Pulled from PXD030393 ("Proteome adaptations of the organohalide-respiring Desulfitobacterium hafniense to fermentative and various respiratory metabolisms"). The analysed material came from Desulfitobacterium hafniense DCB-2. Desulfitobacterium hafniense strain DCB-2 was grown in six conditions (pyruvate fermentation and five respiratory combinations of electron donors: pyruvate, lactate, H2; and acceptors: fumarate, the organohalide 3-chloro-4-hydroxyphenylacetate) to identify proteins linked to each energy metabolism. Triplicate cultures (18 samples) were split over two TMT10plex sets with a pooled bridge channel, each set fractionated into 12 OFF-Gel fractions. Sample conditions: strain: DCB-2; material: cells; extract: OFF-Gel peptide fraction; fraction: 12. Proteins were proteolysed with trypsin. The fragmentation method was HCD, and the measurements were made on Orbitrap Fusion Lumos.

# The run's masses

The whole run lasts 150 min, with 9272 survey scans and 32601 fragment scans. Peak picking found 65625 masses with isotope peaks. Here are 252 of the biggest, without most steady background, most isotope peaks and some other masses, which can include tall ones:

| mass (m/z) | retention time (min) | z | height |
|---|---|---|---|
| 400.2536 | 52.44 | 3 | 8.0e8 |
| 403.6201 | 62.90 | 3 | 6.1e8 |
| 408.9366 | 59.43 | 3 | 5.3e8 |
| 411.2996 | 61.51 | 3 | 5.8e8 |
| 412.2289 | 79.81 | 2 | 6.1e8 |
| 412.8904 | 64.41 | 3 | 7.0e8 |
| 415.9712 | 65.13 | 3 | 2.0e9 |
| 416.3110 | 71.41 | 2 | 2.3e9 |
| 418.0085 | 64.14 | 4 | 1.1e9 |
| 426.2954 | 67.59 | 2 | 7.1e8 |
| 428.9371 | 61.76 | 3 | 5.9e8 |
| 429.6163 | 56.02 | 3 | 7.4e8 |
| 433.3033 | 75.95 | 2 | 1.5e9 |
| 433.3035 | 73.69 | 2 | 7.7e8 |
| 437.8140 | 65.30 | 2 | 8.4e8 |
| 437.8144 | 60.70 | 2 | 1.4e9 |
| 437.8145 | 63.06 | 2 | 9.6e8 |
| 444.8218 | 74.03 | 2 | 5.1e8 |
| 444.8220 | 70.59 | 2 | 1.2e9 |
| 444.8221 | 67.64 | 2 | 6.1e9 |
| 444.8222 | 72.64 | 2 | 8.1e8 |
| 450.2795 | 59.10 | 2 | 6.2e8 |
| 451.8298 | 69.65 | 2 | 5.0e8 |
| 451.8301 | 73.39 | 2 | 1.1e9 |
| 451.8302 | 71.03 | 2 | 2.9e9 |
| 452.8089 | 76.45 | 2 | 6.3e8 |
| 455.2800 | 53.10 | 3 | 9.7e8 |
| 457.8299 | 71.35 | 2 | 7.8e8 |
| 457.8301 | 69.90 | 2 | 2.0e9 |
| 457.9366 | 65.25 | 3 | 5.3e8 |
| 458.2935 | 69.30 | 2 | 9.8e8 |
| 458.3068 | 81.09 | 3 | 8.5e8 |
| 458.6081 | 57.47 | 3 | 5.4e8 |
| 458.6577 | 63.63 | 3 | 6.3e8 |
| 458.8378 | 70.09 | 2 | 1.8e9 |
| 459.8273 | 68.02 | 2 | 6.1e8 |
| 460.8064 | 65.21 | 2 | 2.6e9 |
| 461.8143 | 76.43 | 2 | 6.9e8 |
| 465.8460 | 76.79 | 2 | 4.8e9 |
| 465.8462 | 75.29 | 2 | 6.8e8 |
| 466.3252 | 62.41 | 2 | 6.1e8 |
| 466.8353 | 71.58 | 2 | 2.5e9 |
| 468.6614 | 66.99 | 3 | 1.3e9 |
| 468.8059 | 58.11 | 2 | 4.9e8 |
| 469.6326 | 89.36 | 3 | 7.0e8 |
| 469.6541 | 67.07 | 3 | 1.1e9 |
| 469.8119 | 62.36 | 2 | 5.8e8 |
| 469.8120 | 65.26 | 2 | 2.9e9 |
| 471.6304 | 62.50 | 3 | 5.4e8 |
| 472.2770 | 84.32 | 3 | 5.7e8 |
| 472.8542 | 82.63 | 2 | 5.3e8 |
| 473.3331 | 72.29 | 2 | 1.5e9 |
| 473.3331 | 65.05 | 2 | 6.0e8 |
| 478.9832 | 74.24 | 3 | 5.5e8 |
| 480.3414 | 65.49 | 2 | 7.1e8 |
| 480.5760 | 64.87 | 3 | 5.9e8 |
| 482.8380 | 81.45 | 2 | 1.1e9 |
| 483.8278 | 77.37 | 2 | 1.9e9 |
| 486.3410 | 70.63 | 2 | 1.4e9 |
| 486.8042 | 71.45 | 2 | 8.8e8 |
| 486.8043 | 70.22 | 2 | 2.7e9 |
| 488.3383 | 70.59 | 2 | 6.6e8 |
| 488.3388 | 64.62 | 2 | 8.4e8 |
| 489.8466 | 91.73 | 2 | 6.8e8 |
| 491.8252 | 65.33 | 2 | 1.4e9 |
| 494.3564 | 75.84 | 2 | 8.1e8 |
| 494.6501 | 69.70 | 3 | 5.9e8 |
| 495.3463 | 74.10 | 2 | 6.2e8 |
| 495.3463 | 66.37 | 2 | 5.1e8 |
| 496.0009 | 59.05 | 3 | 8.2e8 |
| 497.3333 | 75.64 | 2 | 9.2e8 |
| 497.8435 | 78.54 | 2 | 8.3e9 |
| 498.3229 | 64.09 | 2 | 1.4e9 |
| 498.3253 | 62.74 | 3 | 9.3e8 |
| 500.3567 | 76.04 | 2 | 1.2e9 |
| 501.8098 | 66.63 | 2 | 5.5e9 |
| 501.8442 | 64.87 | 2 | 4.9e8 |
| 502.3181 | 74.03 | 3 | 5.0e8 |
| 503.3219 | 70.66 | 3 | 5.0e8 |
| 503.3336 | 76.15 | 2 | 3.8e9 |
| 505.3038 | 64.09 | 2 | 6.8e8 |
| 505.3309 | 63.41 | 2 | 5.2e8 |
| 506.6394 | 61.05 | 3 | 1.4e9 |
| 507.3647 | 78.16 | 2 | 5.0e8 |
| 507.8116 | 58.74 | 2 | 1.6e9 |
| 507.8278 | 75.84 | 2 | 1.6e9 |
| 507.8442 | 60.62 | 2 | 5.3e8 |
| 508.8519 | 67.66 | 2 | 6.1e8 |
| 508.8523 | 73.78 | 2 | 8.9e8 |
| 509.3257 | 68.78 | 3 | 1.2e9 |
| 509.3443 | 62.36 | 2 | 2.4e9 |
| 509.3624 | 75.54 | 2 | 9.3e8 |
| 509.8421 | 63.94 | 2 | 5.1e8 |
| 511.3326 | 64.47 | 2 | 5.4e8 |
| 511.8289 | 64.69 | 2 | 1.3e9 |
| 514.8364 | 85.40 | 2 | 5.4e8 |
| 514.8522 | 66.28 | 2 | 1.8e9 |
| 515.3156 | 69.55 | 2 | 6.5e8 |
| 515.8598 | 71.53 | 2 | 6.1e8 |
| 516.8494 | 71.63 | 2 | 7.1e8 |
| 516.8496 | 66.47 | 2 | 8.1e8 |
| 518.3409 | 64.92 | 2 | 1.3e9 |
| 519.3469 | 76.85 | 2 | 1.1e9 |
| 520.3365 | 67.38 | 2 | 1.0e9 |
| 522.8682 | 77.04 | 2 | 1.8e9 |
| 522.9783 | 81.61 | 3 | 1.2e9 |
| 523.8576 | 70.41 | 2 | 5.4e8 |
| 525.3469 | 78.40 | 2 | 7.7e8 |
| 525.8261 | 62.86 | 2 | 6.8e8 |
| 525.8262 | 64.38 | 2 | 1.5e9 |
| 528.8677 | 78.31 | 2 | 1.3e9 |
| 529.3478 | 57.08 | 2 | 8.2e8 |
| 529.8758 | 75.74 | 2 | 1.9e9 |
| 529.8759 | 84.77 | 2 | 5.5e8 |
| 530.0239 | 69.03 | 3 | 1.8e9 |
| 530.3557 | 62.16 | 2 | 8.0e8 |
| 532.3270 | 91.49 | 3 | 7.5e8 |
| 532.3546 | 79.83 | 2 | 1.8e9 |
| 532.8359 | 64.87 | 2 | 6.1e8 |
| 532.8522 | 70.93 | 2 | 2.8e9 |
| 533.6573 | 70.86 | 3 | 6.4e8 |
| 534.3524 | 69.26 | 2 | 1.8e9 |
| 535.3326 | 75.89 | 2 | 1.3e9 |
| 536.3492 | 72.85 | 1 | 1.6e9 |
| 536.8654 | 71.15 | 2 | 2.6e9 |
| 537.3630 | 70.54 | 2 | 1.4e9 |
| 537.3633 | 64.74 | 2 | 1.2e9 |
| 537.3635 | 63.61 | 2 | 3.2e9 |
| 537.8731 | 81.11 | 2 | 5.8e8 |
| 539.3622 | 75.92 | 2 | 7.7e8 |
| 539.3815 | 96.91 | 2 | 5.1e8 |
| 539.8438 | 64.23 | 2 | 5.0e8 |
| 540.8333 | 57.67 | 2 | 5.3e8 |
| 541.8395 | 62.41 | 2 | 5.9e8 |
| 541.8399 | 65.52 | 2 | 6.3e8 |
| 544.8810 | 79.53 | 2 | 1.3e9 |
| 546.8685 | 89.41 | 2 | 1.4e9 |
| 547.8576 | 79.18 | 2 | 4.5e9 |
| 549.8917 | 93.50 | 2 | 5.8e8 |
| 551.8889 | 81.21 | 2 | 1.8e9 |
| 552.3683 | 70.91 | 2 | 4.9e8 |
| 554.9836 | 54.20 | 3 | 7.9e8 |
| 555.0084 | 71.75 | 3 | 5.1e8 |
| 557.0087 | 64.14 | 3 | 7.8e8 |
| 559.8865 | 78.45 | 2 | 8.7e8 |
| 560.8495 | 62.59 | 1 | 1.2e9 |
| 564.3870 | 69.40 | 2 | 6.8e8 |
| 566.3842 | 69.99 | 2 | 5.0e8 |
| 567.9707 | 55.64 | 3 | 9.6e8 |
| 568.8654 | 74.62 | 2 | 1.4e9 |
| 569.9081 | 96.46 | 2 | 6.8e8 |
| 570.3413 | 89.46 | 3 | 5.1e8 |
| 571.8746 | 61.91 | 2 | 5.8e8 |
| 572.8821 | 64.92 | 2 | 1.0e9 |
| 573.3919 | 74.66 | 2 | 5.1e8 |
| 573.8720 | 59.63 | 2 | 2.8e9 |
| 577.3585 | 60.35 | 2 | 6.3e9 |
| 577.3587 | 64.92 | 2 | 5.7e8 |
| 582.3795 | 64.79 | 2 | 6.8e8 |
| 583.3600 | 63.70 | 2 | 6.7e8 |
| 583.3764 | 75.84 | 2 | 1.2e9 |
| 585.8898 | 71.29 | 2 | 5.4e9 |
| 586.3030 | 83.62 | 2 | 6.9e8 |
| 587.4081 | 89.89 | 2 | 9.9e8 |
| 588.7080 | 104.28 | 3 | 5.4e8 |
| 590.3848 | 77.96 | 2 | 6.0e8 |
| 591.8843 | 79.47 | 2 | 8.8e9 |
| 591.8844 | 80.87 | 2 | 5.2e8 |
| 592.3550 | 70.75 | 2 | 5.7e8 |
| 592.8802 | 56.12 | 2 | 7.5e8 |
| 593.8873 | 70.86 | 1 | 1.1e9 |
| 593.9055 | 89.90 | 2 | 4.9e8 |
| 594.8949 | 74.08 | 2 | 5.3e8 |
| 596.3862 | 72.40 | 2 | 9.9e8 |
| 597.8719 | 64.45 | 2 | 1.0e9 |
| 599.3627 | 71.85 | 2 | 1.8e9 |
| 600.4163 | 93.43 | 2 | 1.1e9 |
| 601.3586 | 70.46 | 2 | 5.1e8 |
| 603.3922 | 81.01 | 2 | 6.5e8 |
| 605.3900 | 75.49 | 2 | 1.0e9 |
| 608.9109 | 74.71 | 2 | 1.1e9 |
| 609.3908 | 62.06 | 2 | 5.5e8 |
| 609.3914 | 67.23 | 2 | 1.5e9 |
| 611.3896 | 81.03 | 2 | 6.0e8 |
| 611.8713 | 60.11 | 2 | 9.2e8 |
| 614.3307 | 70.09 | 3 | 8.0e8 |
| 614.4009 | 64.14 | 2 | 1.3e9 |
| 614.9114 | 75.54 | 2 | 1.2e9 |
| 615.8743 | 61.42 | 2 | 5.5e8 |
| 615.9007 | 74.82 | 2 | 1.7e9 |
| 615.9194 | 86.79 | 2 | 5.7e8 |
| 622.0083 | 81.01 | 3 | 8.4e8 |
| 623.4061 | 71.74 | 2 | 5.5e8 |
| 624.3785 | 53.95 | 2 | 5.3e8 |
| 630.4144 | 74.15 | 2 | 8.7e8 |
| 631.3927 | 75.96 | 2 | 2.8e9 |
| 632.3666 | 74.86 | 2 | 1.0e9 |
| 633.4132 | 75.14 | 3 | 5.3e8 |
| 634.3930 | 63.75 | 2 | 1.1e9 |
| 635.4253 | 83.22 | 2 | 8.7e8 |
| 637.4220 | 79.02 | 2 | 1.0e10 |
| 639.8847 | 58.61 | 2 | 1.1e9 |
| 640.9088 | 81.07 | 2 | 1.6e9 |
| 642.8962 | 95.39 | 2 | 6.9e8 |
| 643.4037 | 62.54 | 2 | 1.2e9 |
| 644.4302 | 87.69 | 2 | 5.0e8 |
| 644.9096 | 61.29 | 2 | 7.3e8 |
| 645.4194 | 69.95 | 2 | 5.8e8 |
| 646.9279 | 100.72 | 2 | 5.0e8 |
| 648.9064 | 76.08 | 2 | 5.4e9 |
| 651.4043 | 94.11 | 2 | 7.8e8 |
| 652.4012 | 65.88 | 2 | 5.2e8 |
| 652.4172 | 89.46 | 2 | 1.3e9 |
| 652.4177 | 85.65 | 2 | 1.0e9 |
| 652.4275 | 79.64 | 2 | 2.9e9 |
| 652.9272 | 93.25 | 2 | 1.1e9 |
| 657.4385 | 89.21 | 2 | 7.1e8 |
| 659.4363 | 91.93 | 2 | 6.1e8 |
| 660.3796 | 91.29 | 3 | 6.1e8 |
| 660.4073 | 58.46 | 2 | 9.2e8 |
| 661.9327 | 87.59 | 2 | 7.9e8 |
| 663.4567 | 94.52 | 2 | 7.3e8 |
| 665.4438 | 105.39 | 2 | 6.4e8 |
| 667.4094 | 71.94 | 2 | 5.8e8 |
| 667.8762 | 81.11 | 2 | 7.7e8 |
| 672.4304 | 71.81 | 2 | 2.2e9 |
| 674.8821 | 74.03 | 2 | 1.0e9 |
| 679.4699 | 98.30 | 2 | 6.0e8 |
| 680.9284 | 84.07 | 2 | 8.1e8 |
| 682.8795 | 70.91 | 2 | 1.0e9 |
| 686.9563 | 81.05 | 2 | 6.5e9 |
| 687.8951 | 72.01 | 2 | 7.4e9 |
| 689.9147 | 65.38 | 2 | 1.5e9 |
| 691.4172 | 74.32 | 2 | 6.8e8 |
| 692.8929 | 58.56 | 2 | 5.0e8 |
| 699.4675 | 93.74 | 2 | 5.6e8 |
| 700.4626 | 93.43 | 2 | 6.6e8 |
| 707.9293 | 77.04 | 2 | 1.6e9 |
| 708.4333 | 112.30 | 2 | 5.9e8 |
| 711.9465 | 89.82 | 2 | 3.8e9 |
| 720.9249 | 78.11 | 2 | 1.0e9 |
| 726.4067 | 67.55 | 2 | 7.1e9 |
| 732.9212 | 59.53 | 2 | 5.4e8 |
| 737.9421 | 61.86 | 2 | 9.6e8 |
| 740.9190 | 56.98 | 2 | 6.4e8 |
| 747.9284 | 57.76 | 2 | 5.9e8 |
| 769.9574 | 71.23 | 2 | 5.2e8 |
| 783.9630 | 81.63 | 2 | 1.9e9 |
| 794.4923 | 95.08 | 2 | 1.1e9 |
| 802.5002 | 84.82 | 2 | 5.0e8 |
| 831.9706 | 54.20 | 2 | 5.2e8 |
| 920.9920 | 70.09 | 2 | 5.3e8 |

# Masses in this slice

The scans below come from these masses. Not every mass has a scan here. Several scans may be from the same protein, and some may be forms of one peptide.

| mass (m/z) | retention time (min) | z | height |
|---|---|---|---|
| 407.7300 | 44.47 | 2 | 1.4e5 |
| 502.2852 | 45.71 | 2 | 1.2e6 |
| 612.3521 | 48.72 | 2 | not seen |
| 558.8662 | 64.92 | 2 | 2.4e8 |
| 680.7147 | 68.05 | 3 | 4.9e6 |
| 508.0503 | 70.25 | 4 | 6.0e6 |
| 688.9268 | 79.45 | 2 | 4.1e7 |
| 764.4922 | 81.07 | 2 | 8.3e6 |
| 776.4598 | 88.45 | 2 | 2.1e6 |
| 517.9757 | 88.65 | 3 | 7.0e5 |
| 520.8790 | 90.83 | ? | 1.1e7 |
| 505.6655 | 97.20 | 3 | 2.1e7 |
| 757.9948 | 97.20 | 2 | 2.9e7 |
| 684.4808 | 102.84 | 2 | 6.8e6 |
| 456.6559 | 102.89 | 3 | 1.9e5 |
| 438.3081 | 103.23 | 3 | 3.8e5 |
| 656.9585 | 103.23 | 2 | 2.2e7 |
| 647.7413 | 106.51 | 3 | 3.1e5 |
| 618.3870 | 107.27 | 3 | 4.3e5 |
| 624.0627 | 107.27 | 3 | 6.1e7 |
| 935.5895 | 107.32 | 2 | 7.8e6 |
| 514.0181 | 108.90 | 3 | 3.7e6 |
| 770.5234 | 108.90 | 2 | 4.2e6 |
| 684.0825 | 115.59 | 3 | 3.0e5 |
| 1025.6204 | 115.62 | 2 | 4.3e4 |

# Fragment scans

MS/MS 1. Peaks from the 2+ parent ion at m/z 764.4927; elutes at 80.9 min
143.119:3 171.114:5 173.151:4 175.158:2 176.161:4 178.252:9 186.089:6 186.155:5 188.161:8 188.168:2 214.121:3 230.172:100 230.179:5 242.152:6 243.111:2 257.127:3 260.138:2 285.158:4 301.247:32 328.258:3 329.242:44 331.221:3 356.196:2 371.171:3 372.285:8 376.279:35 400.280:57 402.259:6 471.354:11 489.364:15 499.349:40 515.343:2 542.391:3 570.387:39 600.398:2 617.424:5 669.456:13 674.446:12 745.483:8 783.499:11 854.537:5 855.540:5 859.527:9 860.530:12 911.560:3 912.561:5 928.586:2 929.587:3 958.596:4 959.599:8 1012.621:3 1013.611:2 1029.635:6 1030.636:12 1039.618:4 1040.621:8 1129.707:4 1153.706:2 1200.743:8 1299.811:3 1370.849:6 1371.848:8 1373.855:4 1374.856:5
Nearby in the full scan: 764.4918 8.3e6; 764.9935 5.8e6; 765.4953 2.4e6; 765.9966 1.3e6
Interpreted peaks: 376.279 = y1 | 489.364 = y2 | 617.424 = y3 | 674.446 = y4 | 745.483 = y5 | 859.527 = y6 | 958.596 = y7 | 1029.635 = y8 | 329.242 = b1 | 400.280 = b2 | 499.349 = b3 | 570.387 = b4 | 669.456 = b5 | 783.499 = b6 | 854.537 = b7 | 911.560 = b8 | 1039.618 = b9 | 600.398 = y3-NH3 | 301.247 = a1 | 372.285 = a2 | 471.354 = a3 | 542.391 = a4 | 143.119 = internal-AV-CO | 171.114 = internal-AV | 186.089 = internal-NA | 214.121 = internal-VN | 242.152 = internal-QI | 243.111 = internal-NAG | 257.127 = internal-AGQ | 285.158 = internal-AVN | 356.196 = internal-AVNA | 371.171 = internal-NAGQ | 230.172 = whole tag
Plausible peptides:
- [TMT6plex]-VAVAVNAGQIK[TMT6plex], 0.99

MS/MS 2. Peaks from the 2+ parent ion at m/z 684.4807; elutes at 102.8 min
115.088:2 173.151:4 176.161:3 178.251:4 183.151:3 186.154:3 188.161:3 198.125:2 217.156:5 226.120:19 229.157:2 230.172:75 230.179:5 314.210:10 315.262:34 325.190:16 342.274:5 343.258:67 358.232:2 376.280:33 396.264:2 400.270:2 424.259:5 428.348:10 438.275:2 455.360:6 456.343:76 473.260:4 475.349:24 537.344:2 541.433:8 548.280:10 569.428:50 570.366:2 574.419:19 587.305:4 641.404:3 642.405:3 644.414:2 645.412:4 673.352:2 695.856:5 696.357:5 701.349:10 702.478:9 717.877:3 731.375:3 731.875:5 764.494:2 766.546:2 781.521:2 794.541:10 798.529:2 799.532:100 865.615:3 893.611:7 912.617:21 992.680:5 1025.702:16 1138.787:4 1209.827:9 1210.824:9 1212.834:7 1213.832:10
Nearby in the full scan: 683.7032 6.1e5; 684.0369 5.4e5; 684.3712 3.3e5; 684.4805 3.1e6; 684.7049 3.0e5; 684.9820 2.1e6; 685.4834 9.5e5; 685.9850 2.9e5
Interpreted peaks: 376.280 = y1 | 475.349 = y2 | 574.419 = y3 | 702.478 = y4 | 799.532 = y5 | 400.270 = y5^2 | 912.617 = y6 | 1025.702 = y7 | 343.258 = b1 | 456.343 = b2 | 569.428 = b3 | 794.541 = b5 | 893.611 = b6 | 992.680 = b7 | 315.262 = a1 | 428.348 = a2 | 541.433 = a3 | 766.546 = a5 | 865.615 = a6 | 198.125 = internal-PQ-CO | 226.120 = internal-PQ | 325.190 = internal-PQV | 424.259 = internal-PQVV | 438.275 = internal-LPQV | 230.172 = whole tag
Plausible peptides:
- [TMT6plex]-IILPQVVK[TMT6plex], 0.99

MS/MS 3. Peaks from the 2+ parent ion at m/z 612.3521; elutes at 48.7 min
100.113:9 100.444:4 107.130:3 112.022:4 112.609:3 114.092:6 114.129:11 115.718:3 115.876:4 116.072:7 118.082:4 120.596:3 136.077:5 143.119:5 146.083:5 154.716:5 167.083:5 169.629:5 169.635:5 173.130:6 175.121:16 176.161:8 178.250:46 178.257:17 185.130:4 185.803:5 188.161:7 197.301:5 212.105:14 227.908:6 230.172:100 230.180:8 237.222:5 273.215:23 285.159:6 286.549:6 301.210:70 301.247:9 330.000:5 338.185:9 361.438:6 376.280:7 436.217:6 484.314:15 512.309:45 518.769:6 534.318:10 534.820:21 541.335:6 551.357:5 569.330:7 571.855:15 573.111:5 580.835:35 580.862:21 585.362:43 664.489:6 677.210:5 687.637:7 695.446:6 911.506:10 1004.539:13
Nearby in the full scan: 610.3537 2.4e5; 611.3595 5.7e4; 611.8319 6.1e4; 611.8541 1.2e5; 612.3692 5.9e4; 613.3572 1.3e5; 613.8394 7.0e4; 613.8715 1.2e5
Interpreted peaks: -
Plausible peptides: not identified

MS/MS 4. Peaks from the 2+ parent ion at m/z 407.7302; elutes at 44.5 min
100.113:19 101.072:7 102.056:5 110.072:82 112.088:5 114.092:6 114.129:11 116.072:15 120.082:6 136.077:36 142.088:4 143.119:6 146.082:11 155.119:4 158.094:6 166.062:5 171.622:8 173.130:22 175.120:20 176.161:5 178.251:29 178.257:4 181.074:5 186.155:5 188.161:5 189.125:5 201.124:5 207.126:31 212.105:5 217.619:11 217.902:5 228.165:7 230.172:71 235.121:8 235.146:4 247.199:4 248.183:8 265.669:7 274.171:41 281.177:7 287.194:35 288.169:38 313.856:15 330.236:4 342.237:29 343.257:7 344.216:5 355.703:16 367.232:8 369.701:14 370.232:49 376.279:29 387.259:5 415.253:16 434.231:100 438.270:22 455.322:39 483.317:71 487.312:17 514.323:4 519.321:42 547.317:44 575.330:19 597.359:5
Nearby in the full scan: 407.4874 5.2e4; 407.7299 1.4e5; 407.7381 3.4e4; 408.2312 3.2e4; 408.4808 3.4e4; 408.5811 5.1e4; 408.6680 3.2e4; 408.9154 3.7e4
Interpreted peaks: -
Plausible peptides: no peptide assigned

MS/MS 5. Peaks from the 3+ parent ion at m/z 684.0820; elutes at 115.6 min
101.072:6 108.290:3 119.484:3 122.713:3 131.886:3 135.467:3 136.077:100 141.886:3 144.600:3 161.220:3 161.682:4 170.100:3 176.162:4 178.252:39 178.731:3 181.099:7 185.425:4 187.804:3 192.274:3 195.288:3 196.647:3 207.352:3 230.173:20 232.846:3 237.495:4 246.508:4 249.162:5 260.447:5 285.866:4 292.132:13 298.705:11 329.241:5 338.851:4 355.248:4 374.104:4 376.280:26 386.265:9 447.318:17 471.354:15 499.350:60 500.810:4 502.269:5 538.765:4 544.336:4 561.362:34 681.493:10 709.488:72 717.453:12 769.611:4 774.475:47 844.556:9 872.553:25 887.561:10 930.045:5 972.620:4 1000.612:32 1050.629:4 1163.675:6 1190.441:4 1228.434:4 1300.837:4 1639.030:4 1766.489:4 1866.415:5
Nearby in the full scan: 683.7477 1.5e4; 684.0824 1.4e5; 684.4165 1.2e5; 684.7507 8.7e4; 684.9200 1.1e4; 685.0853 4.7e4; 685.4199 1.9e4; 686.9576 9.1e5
Interpreted peaks: 376.280 = y1 | 447.318 = y2 | 561.362 = y3 | 717.453 = y5 | 774.475 = y6 | 887.561 = y7 | 1050.629 = y8 | 329.241 = b1 | 386.265 = b2 | 499.350 = b3 | 709.488 = b5 | 872.553 = b6 | 1000.612 = b7 | 1163.675 = b8 | 544.336 = y3-NH3 | 471.354 = a3 | 681.493 = a5 | 844.556 = a6 | 972.620 = a7 | 292.132 = internal-YQ | 502.269 = internal-PLYQ | 101.072 = imm. Q | 136.077 = imm. Y | 230.173 = whole tag
Plausible peptides:
- [TMT6plex]-VGLPLYQYLGGVNAK[TMT6plex], 0.99

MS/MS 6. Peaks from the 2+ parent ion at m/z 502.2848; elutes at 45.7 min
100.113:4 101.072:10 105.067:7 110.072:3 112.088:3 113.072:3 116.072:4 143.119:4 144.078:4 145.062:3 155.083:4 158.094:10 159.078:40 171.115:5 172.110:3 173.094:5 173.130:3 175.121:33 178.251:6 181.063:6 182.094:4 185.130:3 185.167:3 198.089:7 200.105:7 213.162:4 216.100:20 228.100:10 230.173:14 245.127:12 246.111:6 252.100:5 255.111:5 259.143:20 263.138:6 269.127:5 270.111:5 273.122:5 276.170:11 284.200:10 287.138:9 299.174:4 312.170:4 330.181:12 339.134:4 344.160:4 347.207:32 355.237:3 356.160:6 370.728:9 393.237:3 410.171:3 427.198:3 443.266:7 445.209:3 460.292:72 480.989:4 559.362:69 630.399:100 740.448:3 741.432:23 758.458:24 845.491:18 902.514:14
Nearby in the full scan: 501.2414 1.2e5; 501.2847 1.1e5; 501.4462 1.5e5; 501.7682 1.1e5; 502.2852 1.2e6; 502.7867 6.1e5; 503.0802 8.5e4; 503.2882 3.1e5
Interpreted peaks: 175.121 = y1 | 276.170 = y2 | 347.207 = y3 | 460.292 = y4 | 559.362 = y5 | 630.399 = y6 | 758.458 = y7 | 845.491 = y8 | 902.514 = y9 | 159.078 = b2 | 246.111 = b3 | 445.209 = b5 | 158.094 = y1-NH3 | 259.143 = y2-NH3 | 330.181 = y3-NH3 | 443.266 = y4-NH3 | 740.448 = y7-H2O | 741.432 = y7-NH3 | 370.728 = y7-H2O^2 | 228.100 = b3-H2O | 356.160 = b4-H2O | 427.198 = b5-H2O | 143.119 = internal-AV-CO | 145.062 = internal-GS | 155.083 = internal-AT-H2O | 171.115 = internal-AV | 172.110 = internal-QA-CO | 173.094 = internal-AT | 185.130 = internal-LA | 185.167 = internal-VL-CO | 198.089 = internal-SQ-H2O | 200.105 = internal-QA | 213.162 = internal-VL | 216.100 = internal-SQ | 255.111 = internal-GSQ-H2O | 269.127 = internal-SQA-H2O | 273.122 = internal-GSQ | 284.200 = internal-AVL | 287.138 = internal-SQA | 299.174 = internal-QAV | 344.160 = internal-GSQA | 355.237 = internal-AVLA | 101.072 = imm. Q | 112.088 = imm. R-NH3
Plausible peptides:
- TGSQAVLATR, 0.99

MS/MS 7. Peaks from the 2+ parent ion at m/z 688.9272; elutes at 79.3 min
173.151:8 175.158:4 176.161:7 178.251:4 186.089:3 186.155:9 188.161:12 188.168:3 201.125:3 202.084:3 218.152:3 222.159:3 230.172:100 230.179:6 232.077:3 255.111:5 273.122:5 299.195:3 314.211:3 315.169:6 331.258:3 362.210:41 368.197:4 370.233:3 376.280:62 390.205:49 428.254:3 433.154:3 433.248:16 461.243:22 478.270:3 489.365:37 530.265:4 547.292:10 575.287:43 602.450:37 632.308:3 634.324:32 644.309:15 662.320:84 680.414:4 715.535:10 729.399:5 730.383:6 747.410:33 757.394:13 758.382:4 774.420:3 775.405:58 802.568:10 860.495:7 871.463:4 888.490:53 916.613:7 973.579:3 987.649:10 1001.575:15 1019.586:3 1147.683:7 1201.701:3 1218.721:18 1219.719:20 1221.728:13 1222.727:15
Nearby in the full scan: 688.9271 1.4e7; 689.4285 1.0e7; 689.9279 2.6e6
Interpreted peaks: 376.280 = y1 | 489.365 = y2 | 602.450 = y3 | 715.535 = y4 | 802.568 = y5 | 916.613 = y6 | 987.649 = y7 | 390.205 = b1 | 461.243 = b2 | 575.287 = b3 | 662.320 = b4 | 775.405 = b5 | 888.490 = b6 | 1001.575 = b7 | 644.309 = b4-H2O | 757.394 = b5-H2O | 758.382 = b5-NH3 | 871.463 = b6-NH3 | 362.210 = a1 | 433.248 = a2 | 547.292 = a3 | 634.324 = a4 | 747.410 = a5 | 860.495 = a6 | 973.579 = a7 | 680.414 = prec-NH3^2 | 186.089 = internal-AN | 201.125 = internal-SI | 202.084 = internal-NS | 255.111 = internal-ANS-H2O | 273.122 = internal-ANS | 314.211 = internal-SIL | 315.169 = internal-NSI | 428.254 = internal-NSIL | 230.172 = whole tag
Plausible peptides:
- [TMT6plex]-C[Carbamidomethyl]ANSILIK[TMT6plex], 0.99

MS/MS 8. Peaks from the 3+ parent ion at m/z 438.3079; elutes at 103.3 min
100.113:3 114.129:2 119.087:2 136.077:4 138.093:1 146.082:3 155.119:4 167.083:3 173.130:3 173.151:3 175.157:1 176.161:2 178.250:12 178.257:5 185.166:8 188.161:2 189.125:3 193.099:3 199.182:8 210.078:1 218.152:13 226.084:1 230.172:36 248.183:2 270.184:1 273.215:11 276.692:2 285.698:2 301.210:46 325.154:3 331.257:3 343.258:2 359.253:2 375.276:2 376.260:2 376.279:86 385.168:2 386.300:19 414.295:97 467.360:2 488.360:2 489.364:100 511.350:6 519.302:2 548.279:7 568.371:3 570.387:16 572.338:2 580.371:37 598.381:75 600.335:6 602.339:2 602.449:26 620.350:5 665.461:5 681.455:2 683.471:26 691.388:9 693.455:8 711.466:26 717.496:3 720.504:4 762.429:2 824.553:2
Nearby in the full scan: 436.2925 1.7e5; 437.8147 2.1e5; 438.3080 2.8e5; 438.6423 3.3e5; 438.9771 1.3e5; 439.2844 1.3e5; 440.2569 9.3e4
Interpreted peaks: 376.279 = y1 | 489.364 = y2 | 602.449 = y3 | 301.210 = b1 | 414.295 = b2 | 511.350 = b3 | 598.381 = b4 | 711.466 = b5 | 824.553 = b6 | 359.253 = y1-NH3 | 580.371 = b4-H2O | 693.455 = b5-H2O | 273.215 = a1 | 386.300 = a2 | 570.387 = a4 | 683.471 = a5 | 230.172 = whole tag
Plausible peptides:
- [TMT6plex]-AIPSIILK[TMT6plex], 0.99

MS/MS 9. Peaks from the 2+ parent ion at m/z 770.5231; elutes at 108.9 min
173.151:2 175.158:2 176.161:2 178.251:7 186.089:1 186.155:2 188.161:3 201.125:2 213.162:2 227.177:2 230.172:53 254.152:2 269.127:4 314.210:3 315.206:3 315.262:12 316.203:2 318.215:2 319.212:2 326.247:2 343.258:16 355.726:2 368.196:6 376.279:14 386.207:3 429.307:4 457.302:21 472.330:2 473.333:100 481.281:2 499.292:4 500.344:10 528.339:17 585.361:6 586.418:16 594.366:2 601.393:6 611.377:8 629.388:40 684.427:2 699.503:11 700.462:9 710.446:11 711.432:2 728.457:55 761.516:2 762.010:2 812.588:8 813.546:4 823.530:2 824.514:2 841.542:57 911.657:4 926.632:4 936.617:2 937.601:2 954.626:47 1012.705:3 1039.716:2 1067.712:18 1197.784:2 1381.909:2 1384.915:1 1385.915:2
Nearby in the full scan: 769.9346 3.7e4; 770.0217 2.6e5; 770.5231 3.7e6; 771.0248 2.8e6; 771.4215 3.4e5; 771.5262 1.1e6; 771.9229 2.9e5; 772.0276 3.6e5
Interpreted peaks: 376.279 = y1 | 473.333 = y2 | 586.418 = y3 | 699.503 = y4 | 812.588 = y5 | 911.657 = y6 | 1012.705 = y7 | 1197.784 = y9 | 343.258 = b1 | 457.302 = b2 | 528.339 = b3 | 629.388 = b4 | 728.457 = b5 | 841.542 = b6 | 954.626 = b7 | 1067.712 = b8 | 611.377 = b4-H2O | 710.446 = b5-H2O | 711.432 = b5-NH3 | 823.530 = b6-H2O | 824.514 = b6-NH3 | 936.617 = b7-H2O | 937.601 = b7-NH3 | 315.262 = a1 | 429.307 = a2 | 500.344 = a3 | 601.393 = a4 | 700.462 = a5 | 813.546 = a6 | 926.632 = a7 | 1039.716 = a8 | 761.516 = prec-H2O^2 | 762.010 = prec-NH3^2 | 186.089 = internal-NA | 201.125 = internal-TV | 213.162 = internal-VI | 227.177 = internal-IL | 314.210 = internal-TVI | 326.247 = internal-VIL | 386.207 = internal-NATV | 230.172 = whole tag
Plausible peptides:
- [TMT6plex]-LNATVILLPK[TMT6plex], 0.99

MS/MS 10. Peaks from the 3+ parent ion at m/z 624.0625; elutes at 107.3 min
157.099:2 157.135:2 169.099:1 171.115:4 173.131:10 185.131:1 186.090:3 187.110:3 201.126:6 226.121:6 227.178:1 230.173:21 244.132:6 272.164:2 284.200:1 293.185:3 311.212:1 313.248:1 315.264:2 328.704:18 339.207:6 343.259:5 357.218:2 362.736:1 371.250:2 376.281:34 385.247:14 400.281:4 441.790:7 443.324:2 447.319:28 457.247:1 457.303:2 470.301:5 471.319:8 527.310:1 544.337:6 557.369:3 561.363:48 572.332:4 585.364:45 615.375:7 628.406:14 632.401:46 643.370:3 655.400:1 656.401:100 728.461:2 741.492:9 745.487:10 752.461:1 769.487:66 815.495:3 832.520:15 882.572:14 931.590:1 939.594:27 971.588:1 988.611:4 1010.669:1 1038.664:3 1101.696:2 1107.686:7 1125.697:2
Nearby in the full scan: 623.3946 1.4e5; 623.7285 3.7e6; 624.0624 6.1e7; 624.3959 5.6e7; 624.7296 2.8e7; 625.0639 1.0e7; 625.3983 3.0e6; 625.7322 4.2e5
Interpreted peaks: 376.281 = y1 | 447.319 = y2 | 561.363 = y3 | 632.401 = y4 | 745.487 = y5 | 832.520 = y6 | 931.590 = y7 | 988.611 = y8 | 1101.696 = y9 | 343.259 = b1 | 400.281 = b2 | 471.319 = b3 | 585.364 = b4 | 656.401 = b5 | 769.487 = b6 | 882.572 = b7 | 939.594 = b8 | 1038.664 = b9 | 1125.697 = b10 | 544.337 = y3-NH3 | 615.375 = y4-NH3 | 728.461 = y5-NH3 | 815.495 = y6-NH3 | 971.588 = y8-NH3 | 752.461 = b6-NH3 | 1107.686 = b10-H2O | 315.264 = a1 | 443.324 = a3 | 557.369 = a4 | 628.406 = a5 | 741.492 = a6 | 1010.669 = a9 | 157.099 = internal-GV | 157.135 = internal-AI-CO | 169.099 = internal-VS-H2O | 171.115 = internal-LG | 173.131 = internal-SL-CO | 185.131 = internal-AI | 186.090 = internal-AN | 187.110 = internal-VS | 201.126 = internal-SL | 226.121 = internal-GVS-H2O | 227.178 = internal-IL | 244.132 = internal-GVS | 272.164 = internal-SLA | 284.200 = internal-ILG | 357.218 = internal-LGVS | 230.173 = whole tag
Plausible peptides:
- [TMT6plex]-LGANAILGVSLANAK[TMT6plex], 0.99

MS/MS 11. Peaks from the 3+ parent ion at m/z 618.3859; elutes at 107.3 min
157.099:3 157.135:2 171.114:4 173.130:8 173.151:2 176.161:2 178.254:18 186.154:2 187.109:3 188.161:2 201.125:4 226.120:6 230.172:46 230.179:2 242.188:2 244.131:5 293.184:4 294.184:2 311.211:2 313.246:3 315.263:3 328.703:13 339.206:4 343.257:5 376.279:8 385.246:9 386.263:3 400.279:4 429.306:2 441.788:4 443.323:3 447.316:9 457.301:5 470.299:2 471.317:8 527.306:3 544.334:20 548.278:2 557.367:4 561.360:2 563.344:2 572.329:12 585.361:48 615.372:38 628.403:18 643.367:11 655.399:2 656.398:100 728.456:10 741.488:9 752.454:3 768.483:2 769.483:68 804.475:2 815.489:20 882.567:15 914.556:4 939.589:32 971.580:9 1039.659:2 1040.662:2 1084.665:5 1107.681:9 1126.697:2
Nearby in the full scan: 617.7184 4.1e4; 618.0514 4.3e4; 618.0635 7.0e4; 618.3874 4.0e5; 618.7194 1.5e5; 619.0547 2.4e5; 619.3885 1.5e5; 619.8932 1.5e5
Relative to scan 10, this peptide measures about 17.03 Da lighter. Shared peaks include scan 10's b3, b4, b5, b6, b7, b8, y1 and y2. Moved by the same mass: scan 10's y3 to 544.334, y4 to 615.372, y5 to 728.456, y6 to 815.489, y7 to 914.556.
Interpreted peaks: 376.279 = y1 | 447.316 = y2 | 544.334 = y3 | 615.372 = y4 | 728.456 = y5 | 815.489 = y6 | 914.556 = y7 | 971.580 = y8 | 1084.665 = y9 | 343.257 = b1 | 400.279 = b2 | 471.317 = b3 | 585.361 = b4 | 656.398 = b5 | 769.483 = b6 | 882.567 = b7 | 939.589 = b8 | 429.306 = y2-H2O | 527.306 = y3-NH3 | 752.454 = b6-NH3 | 1107.681 = b10-H2O | 315.263 = a1 | 443.323 = a3 | 557.367 = a4 | 628.403 = a5 | 741.488 = a6 | 157.099 = internal-GV | 171.114 = internal-LG | 173.130 = internal-SL-CO | 187.109 = internal-VS | 201.125 = internal-SL | 226.120 = internal-GVS-H2O | 244.131 = internal-GVS | 230.172 = whole tag
Plausible peptides:
- [TMT6plex]-LGANAILGVSLAN[Ammonia-loss]AK[TMT6plex], 0.75

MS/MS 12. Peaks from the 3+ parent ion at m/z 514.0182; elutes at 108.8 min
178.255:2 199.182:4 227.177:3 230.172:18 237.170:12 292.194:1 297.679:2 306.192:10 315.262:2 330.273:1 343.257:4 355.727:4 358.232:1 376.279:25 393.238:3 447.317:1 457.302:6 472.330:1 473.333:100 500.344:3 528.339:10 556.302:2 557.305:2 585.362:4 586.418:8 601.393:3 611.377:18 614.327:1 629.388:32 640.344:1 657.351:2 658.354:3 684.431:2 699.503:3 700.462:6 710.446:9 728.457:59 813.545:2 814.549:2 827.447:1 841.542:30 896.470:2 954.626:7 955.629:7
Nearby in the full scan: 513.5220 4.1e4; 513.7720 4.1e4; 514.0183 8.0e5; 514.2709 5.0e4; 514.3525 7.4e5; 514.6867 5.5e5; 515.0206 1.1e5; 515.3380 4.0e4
Same neutral mass as scan 9, in a different charge state and at about the same time. Recurring here: scan 9's b4, b5, b6, b7, y1, y2, y3 and y4.
Interpreted peaks: 376.279 = y1 | 473.333 = y2 | 237.170 = y2^2 | 586.418 = y3 | 699.503 = y4 | 343.257 = b1 | 457.302 = b2 | 528.339 = b3 | 629.388 = b4 | 728.457 = b5 | 841.542 = b6 | 954.626 = b7 | 611.377 = b4-H2O | 710.446 = b5-H2O | 315.262 = a1 | 500.344 = a3 | 601.393 = a4 | 700.462 = a5 | 813.545 = a6 | 199.182 = internal-IL-CO | 227.177 = internal-IL | 230.172 = whole tag | 955.629 = b7 isotope
Plausible peptides:
- [TMT6plex]-LNATVILLPK[TMT6plex], 0.99

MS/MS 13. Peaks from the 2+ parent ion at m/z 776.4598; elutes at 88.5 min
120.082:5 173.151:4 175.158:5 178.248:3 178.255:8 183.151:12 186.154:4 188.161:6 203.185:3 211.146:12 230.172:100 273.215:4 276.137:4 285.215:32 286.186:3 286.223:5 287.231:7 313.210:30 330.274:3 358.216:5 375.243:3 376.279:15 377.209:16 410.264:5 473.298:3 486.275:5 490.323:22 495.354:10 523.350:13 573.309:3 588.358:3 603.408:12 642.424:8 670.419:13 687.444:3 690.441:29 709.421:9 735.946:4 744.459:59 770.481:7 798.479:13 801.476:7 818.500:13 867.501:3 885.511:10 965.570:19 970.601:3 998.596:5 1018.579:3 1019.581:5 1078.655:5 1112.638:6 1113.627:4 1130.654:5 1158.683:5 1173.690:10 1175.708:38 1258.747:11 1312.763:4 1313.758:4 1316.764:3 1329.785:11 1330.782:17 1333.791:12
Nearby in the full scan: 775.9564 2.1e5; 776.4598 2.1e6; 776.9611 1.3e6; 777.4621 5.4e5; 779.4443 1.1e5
Interpreted peaks: 376.279 = y1 | 490.323 = y2 | 603.408 = y3 | 690.441 = y4 | 818.500 = y5 | 965.570 = y6 | 1078.655 = y7 | 1175.708 = y8 | 588.358 = y8^2 | 377.209 = b1 | 473.298 = y2-NH3 | 801.476 = y5-NH3 | 1158.683 = y8-NH3 | 410.264 = b2-CH4SO | 523.350 = b3-CH4SO | 670.419 = b4-CH4SO | 798.479 = b5-CH4SO | 885.511 = b6-CH4SO | 998.596 = b7-CH4SO | 1112.638 = b8-CH4SO | 744.459 = prec-CH4SO^2 | 358.216 = internal-PLF | 486.275 = internal-PLFQ | 573.309 = internal-PLFQS | 120.082 = imm. F | 230.172 = whole tag
Plausible peptides:
- [TMT6plex]-M[Oxidation]PLFQSLNK[TMT6plex], 0.99

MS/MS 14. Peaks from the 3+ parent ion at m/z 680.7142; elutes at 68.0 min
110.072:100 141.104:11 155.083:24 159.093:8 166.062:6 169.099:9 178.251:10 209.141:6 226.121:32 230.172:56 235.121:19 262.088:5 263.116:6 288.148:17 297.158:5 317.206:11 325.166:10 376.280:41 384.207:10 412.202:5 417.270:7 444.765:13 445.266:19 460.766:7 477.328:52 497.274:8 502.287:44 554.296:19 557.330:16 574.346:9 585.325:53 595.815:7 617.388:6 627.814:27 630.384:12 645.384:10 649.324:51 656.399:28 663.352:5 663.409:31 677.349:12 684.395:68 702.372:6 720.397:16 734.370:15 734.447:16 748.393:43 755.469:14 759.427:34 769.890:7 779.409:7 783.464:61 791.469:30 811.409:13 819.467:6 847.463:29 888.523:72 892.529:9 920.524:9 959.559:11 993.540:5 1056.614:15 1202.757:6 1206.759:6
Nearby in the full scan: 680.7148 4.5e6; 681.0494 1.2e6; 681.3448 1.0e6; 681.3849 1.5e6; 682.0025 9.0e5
Interpreted peaks: 376.280 = y1 | 477.328 = y2 | 663.409 = y3 | 734.447 = y4 | 791.469 = y5 | 888.523 = y6 | 444.765 = y6^2 | 959.559 = y7 | 1056.614 = y8 | 317.206 = b1 | 445.266 = b2 | 502.287 = b3 | 649.324 = b4 | 748.393 = b5 | 847.463 = b6 | 585.325 = b4-CH4SO | 684.395 = b5-CH4SO | 783.464 = b6-CH4SO | 920.524 = b7-CH4SO | 417.270 = a2 | 720.397 = a5 | 819.467 = a6 | 141.104 = internal-PA-CO | 155.083 = internal-PG | 169.099 = internal-PA | 226.121 = internal-APG | 235.121 = internal-HP | 297.158 = internal-APGA | 412.202 = internal-PGAW | 110.072 = imm. H | 159.093 = imm. W | 230.172 = whole tag
Plausible peptides:
- [TMT6plex]-SQGM[Oxidation]VVHPAPGAWTK[TMT6plex], 0.99

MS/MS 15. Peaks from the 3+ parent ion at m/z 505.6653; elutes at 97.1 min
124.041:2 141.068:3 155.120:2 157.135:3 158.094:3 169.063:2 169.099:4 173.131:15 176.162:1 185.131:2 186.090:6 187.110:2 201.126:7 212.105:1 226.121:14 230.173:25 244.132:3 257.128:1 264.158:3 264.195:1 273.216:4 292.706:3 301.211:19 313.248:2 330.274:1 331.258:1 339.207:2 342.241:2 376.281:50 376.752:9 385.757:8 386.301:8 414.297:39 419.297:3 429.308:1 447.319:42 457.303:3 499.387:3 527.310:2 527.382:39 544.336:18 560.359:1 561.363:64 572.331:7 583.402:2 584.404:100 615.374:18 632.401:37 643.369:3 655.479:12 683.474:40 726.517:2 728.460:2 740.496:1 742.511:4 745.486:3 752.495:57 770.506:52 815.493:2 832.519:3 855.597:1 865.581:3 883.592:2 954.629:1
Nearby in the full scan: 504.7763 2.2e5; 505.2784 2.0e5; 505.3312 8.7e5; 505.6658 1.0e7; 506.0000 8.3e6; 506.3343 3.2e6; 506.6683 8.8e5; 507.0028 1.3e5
Against scan 10, this peptide measures about 355.19 Da lighter. Shared peaks include that scan's y1, y2, y3, y4, y5 and y6. Moved by the same mass: scan 10's b5 to 301.211 (b1 here), b6 to 414.297 (b2 here), b7 to 527.382 (b3 here), b8 to 584.404 (b4 here), b9 to 683.474 (b5 here).
Interpreted peaks: 376.281 = y1 | 447.319 = y2 | 561.363 = y3 | 632.401 = y4 | 745.486 = y5 | 832.519 = y6 | 301.211 = b1 | 414.297 = b2 | 527.382 = b3 | 584.404 = b4 | 683.474 = b5 | 770.506 = b6 | 883.592 = b7 | 954.629 = b8 | 429.308 = y2-H2O | 544.336 = y3-NH3 | 615.374 = y4-NH3 | 728.460 = y5-NH3 | 815.493 = y6-NH3 | 752.495 = b6-H2O | 865.581 = b7-H2O | 273.216 = a1 | 386.301 = a2 | 499.387 = a3 | 655.479 = a5 | 742.511 = a6 | 855.597 = a7 | 157.135 = internal-LA-CO | 158.094 = internal-AN-CO | 169.099 = internal-VS-H2O | 173.131 = internal-SL-CO | 185.131 = internal-LA | 186.090 = internal-AN | 187.110 = internal-VS | 201.126 = internal-SL | 226.121 = internal-GVS-H2O | 244.132 = internal-GVS | 257.128 = internal-ANA | 230.173 = whole tag
Plausible peptides:
- [TMT6plex]-AILGVSLANAK[TMT6plex], 0.99

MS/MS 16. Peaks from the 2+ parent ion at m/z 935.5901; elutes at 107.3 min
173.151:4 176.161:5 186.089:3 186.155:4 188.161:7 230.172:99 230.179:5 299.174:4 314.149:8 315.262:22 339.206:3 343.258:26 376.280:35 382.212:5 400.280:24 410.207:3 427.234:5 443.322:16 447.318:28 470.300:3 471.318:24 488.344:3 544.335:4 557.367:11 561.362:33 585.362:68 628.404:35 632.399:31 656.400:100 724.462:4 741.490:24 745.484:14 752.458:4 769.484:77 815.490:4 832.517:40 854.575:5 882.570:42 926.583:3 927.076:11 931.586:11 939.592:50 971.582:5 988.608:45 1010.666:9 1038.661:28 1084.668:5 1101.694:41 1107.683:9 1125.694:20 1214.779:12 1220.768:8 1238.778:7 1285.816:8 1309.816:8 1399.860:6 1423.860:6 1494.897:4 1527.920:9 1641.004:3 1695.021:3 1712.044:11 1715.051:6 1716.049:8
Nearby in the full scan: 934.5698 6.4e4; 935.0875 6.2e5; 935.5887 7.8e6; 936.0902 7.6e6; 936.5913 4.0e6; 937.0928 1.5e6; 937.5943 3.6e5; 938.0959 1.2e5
The same neutral mass as scan 10, in a different charge state and at about the same time. Recurring here: scan 10's y2, y3, y4, y5, y6, y7, y8 and y9.
Interpreted peaks: 376.280 = y1 | 447.318 = y2 | 561.362 = y3 | 632.399 = y4 | 745.484 = y5 | 832.517 = y6 | 931.586 = y7 | 988.608 = y8 | 1101.694 = y9 | 1214.779 = y10 | 1285.816 = y11 | 1399.860 = y12 | 1527.920 = y14 | 343.258 = b1 | 400.280 = b2 | 471.318 = b3 | 585.362 = b4 | 656.400 = b5 | 769.484 = b6 | 882.570 = b7 | 939.592 = b8 | 1038.661 = b9 | 1125.694 = b10 | 1238.778 = b11 | 1309.816 = b12 | 1423.860 = b13 | 1494.897 = b14 | 544.335 = y3-NH3 | 815.490 = y6-NH3 | 971.582 = y8-NH3 | 1084.668 = y9-NH3 | 752.458 = b6-NH3 | 1107.683 = b10-H2O | 1220.768 = b11-H2O | 315.262 = a1 | 443.322 = a3 | 557.367 = a4 | 628.404 = a5 | 741.490 = a6 | 854.575 = a7 | 1010.666 = a9 | 926.583 = prec-H2O^2 | 927.076 = prec-NH3^2 | 186.089 = internal-AN | 299.174 = internal-NAI | 314.149 = internal-GANA | 230.172 = whole tag
Plausible peptides:
- [TMT6plex]-LGANAILGVSLANAK[TMT6plex], 0.99

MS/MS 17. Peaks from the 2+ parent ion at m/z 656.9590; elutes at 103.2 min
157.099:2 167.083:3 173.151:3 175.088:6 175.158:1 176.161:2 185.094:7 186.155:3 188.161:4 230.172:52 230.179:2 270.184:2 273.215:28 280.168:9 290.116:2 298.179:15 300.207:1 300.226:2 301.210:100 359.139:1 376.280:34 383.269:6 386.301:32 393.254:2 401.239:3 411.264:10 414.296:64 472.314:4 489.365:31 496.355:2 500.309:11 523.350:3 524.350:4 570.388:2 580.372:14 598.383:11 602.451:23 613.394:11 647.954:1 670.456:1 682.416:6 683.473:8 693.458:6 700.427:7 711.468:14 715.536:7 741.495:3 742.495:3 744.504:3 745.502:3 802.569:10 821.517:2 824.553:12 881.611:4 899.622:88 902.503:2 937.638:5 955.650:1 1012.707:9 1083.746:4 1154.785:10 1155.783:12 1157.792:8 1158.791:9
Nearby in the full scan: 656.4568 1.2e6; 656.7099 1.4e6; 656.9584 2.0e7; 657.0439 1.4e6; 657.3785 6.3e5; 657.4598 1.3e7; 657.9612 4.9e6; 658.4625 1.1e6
The same neutral mass as scan 8, in a different charge state and at about the same time. The peaks in common include that scan's b1, b2, b4, b5, b6, y1, y2 and y3.
Interpreted peaks: 376.280 = y1 | 489.365 = y2 | 602.451 = y3 | 715.536 = y4 | 802.569 = y5 | 899.622 = y6 | 1012.707 = y7 | 301.210 = b1 | 414.296 = b2 | 598.383 = b4 | 711.468 = b5 | 824.553 = b6 | 937.638 = b7 | 881.611 = y6-H2O | 580.372 = b4-H2O | 693.458 = b5-H2O | 273.215 = a1 | 386.301 = a2 | 570.388 = a4 | 683.473 = a5 | 647.954 = prec-H2O^2 | 157.099 = internal-PS-CO | 167.083 = internal-PS-H2O | 185.094 = internal-PS | 280.168 = internal-IPS-H2O | 298.179 = internal-IPS | 411.264 = internal-IPSI | 524.350 = internal-PSIIL | 230.172 = whole tag
Plausible peptides:
- [TMT6plex]-AIPSIILK[TMT6plex], 0.99

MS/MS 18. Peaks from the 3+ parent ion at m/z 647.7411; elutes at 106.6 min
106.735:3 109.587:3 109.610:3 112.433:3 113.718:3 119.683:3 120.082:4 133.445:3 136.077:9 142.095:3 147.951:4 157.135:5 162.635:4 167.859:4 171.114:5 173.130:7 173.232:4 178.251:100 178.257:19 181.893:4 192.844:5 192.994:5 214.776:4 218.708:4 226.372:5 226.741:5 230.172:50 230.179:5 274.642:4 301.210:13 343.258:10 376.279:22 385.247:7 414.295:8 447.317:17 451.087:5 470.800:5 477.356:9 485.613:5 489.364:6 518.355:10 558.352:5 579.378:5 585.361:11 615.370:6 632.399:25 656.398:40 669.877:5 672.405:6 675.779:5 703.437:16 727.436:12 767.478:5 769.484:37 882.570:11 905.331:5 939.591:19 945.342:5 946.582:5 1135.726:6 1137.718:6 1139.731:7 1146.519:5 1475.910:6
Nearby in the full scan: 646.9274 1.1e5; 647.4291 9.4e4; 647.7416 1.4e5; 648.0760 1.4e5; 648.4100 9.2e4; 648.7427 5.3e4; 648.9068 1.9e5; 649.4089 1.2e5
Compared with scan 10, this peptide measures about 71.04 Da heavier. The peaks in common include that scan's b1, b4, b5, b6, b7 and b8. Moved by the same mass: scan 10's y1 to 447.317 (y2 here), y2 to 518.355 (y3 here), y3 to 632.399 (y4 here), y4 to 703.437 (y5 here).
Interpreted peaks: 447.317 = y2 | 518.355 = y3 | 632.399 = y4 | 703.437 = y5 | 343.258 = b1 | 585.361 = b4 | 656.398 = b5 | 769.484 = b6 | 882.570 = b7 | 939.591 = b8 | 615.370 = y4-NH3 | 727.436 = y13-NH3^2 | 230.172 = whole tag
Plausible peptides:
- [TMT6plex]-LGANAILGVSLANAK[TMT6plex]A, 0.98

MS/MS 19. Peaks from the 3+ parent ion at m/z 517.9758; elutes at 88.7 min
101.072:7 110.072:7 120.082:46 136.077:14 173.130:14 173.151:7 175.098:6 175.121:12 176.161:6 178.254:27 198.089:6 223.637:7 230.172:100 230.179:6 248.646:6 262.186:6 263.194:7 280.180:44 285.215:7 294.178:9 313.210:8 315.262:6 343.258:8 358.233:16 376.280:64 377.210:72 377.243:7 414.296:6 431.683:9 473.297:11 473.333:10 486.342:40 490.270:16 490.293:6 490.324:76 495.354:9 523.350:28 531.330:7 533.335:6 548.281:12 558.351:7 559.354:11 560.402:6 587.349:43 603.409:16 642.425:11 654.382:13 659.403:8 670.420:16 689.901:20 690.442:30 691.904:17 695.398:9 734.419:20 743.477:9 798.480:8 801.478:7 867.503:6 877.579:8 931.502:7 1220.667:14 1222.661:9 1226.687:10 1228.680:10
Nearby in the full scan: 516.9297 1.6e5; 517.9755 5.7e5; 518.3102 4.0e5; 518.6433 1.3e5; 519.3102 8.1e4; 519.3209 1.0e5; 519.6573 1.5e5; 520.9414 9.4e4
The same neutral mass as scan 13, in a different charge state and at about the same time. Recurring here: that scan's b1, y1, y2, y3 and y4.
Interpreted peaks: 376.280 = y1 | 490.324 = y2 | 603.409 = y3 | 690.442 = y4 | 377.210 = b1 | 587.349 = b3 | 734.419 = b4 | 473.297 = y2-NH3 | 801.478 = y5-NH3 | 523.350 = b3-CH4SO | 670.420 = b4-CH4SO | 798.480 = b5-CH4SO | 931.502 = b6-H2O | 559.354 = a3 | 101.072 = imm. Q | 120.082 = imm. F | 230.172 = whole tag
Plausible peptides:
- [TMT6plex]-M[Oxidation]PLFQSLNK[TMT6plex], 0.99

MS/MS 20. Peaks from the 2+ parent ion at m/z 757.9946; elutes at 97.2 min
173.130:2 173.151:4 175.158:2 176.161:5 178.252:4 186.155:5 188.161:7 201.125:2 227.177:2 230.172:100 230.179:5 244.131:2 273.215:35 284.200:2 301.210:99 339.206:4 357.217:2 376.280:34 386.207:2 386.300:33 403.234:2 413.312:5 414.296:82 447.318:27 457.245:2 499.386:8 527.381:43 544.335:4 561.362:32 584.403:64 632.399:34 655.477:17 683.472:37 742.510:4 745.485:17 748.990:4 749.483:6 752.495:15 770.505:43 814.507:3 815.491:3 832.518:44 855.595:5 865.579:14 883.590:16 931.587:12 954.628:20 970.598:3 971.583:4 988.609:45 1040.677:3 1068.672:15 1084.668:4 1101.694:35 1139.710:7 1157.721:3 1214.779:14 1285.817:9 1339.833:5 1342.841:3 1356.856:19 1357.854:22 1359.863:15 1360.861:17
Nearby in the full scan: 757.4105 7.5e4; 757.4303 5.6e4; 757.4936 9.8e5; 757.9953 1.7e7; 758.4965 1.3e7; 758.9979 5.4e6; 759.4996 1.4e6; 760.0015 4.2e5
Same neutral mass as scan 15, at another charge and at about the same time. Shared peaks include that scan's b7, b8, y1, y2, y3, y4, y5 and y6.
Interpreted peaks: 376.280 = y1 | 447.318 = y2 | 561.362 = y3 | 632.399 = y4 | 745.485 = y5 | 832.518 = y6 | 931.587 = y7 | 988.609 = y8 | 1101.694 = y9 | 1214.779 = y10 | 301.210 = b1 | 414.296 = b2 | 527.381 = b3 | 584.403 = b4 | 683.472 = b5 | 770.505 = b6 | 883.590 = b7 | 954.628 = b8 | 1068.672 = b9 | 1139.710 = b10 | 544.335 = y3-NH3 | 814.507 = y6-H2O | 815.491 = y6-NH3 | 970.598 = y8-H2O | 971.583 = y8-NH3 | 1084.668 = y9-NH3 | 752.495 = b6-H2O | 865.579 = b7-H2O | 273.215 = a1 | 386.300 = a2 | 499.386 = a3 | 655.477 = a5 | 742.510 = a6 | 855.595 = a7 | 1040.677 = a9 | 748.990 = prec-H2O^2 | 749.483 = prec-NH3^2 | 173.130 = internal-SL-CO | 201.125 = internal-SL | 227.177 = internal-IL | 244.131 = internal-GVS | 284.200 = internal-ILG | 357.217 = internal-LGVS | 386.207 = internal-SLAN | 230.172 = whole tag
Plausible peptides:
- [TMT6plex]-AILGVSLANAK[TMT6plex], 0.99

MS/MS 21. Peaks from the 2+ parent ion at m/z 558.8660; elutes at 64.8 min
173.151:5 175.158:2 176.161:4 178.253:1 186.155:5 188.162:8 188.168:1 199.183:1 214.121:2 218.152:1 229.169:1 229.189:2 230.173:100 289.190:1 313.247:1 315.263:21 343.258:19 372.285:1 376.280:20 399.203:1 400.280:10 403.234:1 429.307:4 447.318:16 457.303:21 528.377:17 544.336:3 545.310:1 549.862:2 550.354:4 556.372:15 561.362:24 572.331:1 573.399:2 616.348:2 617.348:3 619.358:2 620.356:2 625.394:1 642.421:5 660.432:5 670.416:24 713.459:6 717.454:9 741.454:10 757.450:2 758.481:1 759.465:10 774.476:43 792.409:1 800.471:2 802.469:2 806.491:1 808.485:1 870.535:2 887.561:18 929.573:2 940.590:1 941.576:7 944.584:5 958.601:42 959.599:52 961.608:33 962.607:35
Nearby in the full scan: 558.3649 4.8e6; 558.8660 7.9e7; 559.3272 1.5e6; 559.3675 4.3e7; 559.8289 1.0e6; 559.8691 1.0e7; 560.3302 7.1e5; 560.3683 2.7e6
Relative to scan 5, this peptide measures about 933.51 Da lighter. The peaks in common include that scan's y1, y2, y3, y5 and y6.
Interpreted peaks: 376.280 = y1 | 447.318 = y2 | 561.362 = y3 | 660.432 = y4 | 717.454 = y5 | 774.476 = y6 | 343.258 = b1 | 400.280 = b2 | 457.303 = b3 | 556.372 = b4 | 670.416 = b5 | 741.454 = b6 | 544.336 = y3-NH3 | 642.421 = y4-H2O | 757.450 = y6-NH3 | 315.263 = a1 | 372.285 = a2 | 429.307 = a3 | 528.377 = a4 | 713.459 = a6 | 549.862 = prec-H2O^2 | 550.354 = prec-NH3^2 | 214.121 = internal-GGV | 230.173 = whole tag
Plausible peptides:
- [TMT6plex]-LGGVNAK[TMT6plex], 0.99

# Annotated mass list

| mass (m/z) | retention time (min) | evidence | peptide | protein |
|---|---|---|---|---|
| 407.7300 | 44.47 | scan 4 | unlabelled | - |
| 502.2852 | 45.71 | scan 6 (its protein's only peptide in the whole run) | TGSQAVLATR | Precorrin-2 C20-methyltransferase (B8G235) (rests on one peptide) |
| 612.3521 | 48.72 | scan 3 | unlabelled | - |
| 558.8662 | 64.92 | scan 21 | [TMT6plex]-LGGVNAK[TMT6plex] | eno2 |
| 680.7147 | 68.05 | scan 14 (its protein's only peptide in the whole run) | [TMT6plex]-SQGM[Oxidation]VVHPAPGAWTK[TMT6plex] | Pseudouridine synthase (B8FT16) (rests on one peptide) |
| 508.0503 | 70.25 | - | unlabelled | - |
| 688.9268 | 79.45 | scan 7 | [TMT6plex]-C[Carbamidomethyl]ANSILIK[TMT6plex] | eno2 |
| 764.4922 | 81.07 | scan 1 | [TMT6plex]-VAVAVNAGQIK[TMT6plex] | eno2 |
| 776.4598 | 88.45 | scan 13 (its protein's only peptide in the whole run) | [TMT6plex]-M[Oxidation]PLFQSLNK[TMT6plex] | Methyltransferase FkbM family (B8FTU0) (rests on one peptide) |
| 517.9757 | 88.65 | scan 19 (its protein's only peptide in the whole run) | [TMT6plex]-M[Oxidation]PLFQSLNK[TMT6plex] | Methyltransferase FkbM family (B8FTU0) (rests on one peptide) |
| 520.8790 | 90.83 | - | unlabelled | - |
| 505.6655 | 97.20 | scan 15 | [TMT6plex]-AILGVSLANAK[TMT6plex] | eno2 |
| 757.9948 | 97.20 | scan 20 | [TMT6plex]-AILGVSLANAK[TMT6plex] | eno2 |
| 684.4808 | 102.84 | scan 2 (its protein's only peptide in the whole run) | [TMT6plex]-IILPQVVK[TMT6plex] | Polar amino acid ABC transporter, inner membrane subunit (B8FWQ2) (rests on one peptide) |
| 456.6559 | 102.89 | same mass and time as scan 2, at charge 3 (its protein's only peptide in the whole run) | [TMT6plex]-IILPQVVK[TMT6plex] | Polar amino acid ABC transporter, inner membrane subunit (B8FWQ2) (rests on one peptide) |
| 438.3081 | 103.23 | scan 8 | [TMT6plex]-AIPSIILK[TMT6plex] | Putative cell wall binding repeat 2-containing protein (B8FWK9) |
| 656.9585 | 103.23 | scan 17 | [TMT6plex]-AIPSIILK[TMT6plex] | Putative cell wall binding repeat 2-containing protein (B8FWK9) |
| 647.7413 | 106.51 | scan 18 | [TMT6plex]-LGANAILGVSLANAK[TMT6plex]A | eno2 |
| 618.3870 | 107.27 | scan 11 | [TMT6plex]-LGANAILGVSLAN[Ammonia-loss]AK[TMT6plex] (uncertain) | eno2, if the peptide is right |
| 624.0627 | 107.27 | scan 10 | [TMT6plex]-LGANAILGVSLANAK[TMT6plex] | eno2 |
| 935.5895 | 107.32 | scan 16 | [TMT6plex]-LGANAILGVSLANAK[TMT6plex] | eno2 |
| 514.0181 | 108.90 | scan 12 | [TMT6plex]-LNATVILLPK[TMT6plex] | Putative cell wall binding repeat 2-containing protein (B8FWK9) |
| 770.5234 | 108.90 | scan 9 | [TMT6plex]-LNATVILLPK[TMT6plex] | Putative cell wall binding repeat 2-containing protein (B8FWK9) |
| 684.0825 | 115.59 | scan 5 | [TMT6plex]-VGLPLYQYLGGVNAK[TMT6plex] | eno2 |
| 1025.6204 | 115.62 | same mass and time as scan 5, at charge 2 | [TMT6plex]-VGLPLYQYLGGVNAK[TMT6plex] | eno2 |

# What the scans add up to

- Scans 1, 5, 7, 10, 15, 16, 18, 20 and 21: 7 peptides of Enolase 2 (eno2, Q24MW5). These scans cover residues 106-121, 126-140, 330-337 and 378-388 of its 425 residues. Scan 11 may belong here too.
- Scans 8, 9, 12 and 17: 2 peptides of Putative cell wall binding repeat 2-containing protein (Dhaf_4506, B8FWK9). These scans cover residues 64-71 and 554-563 of its 619 residues.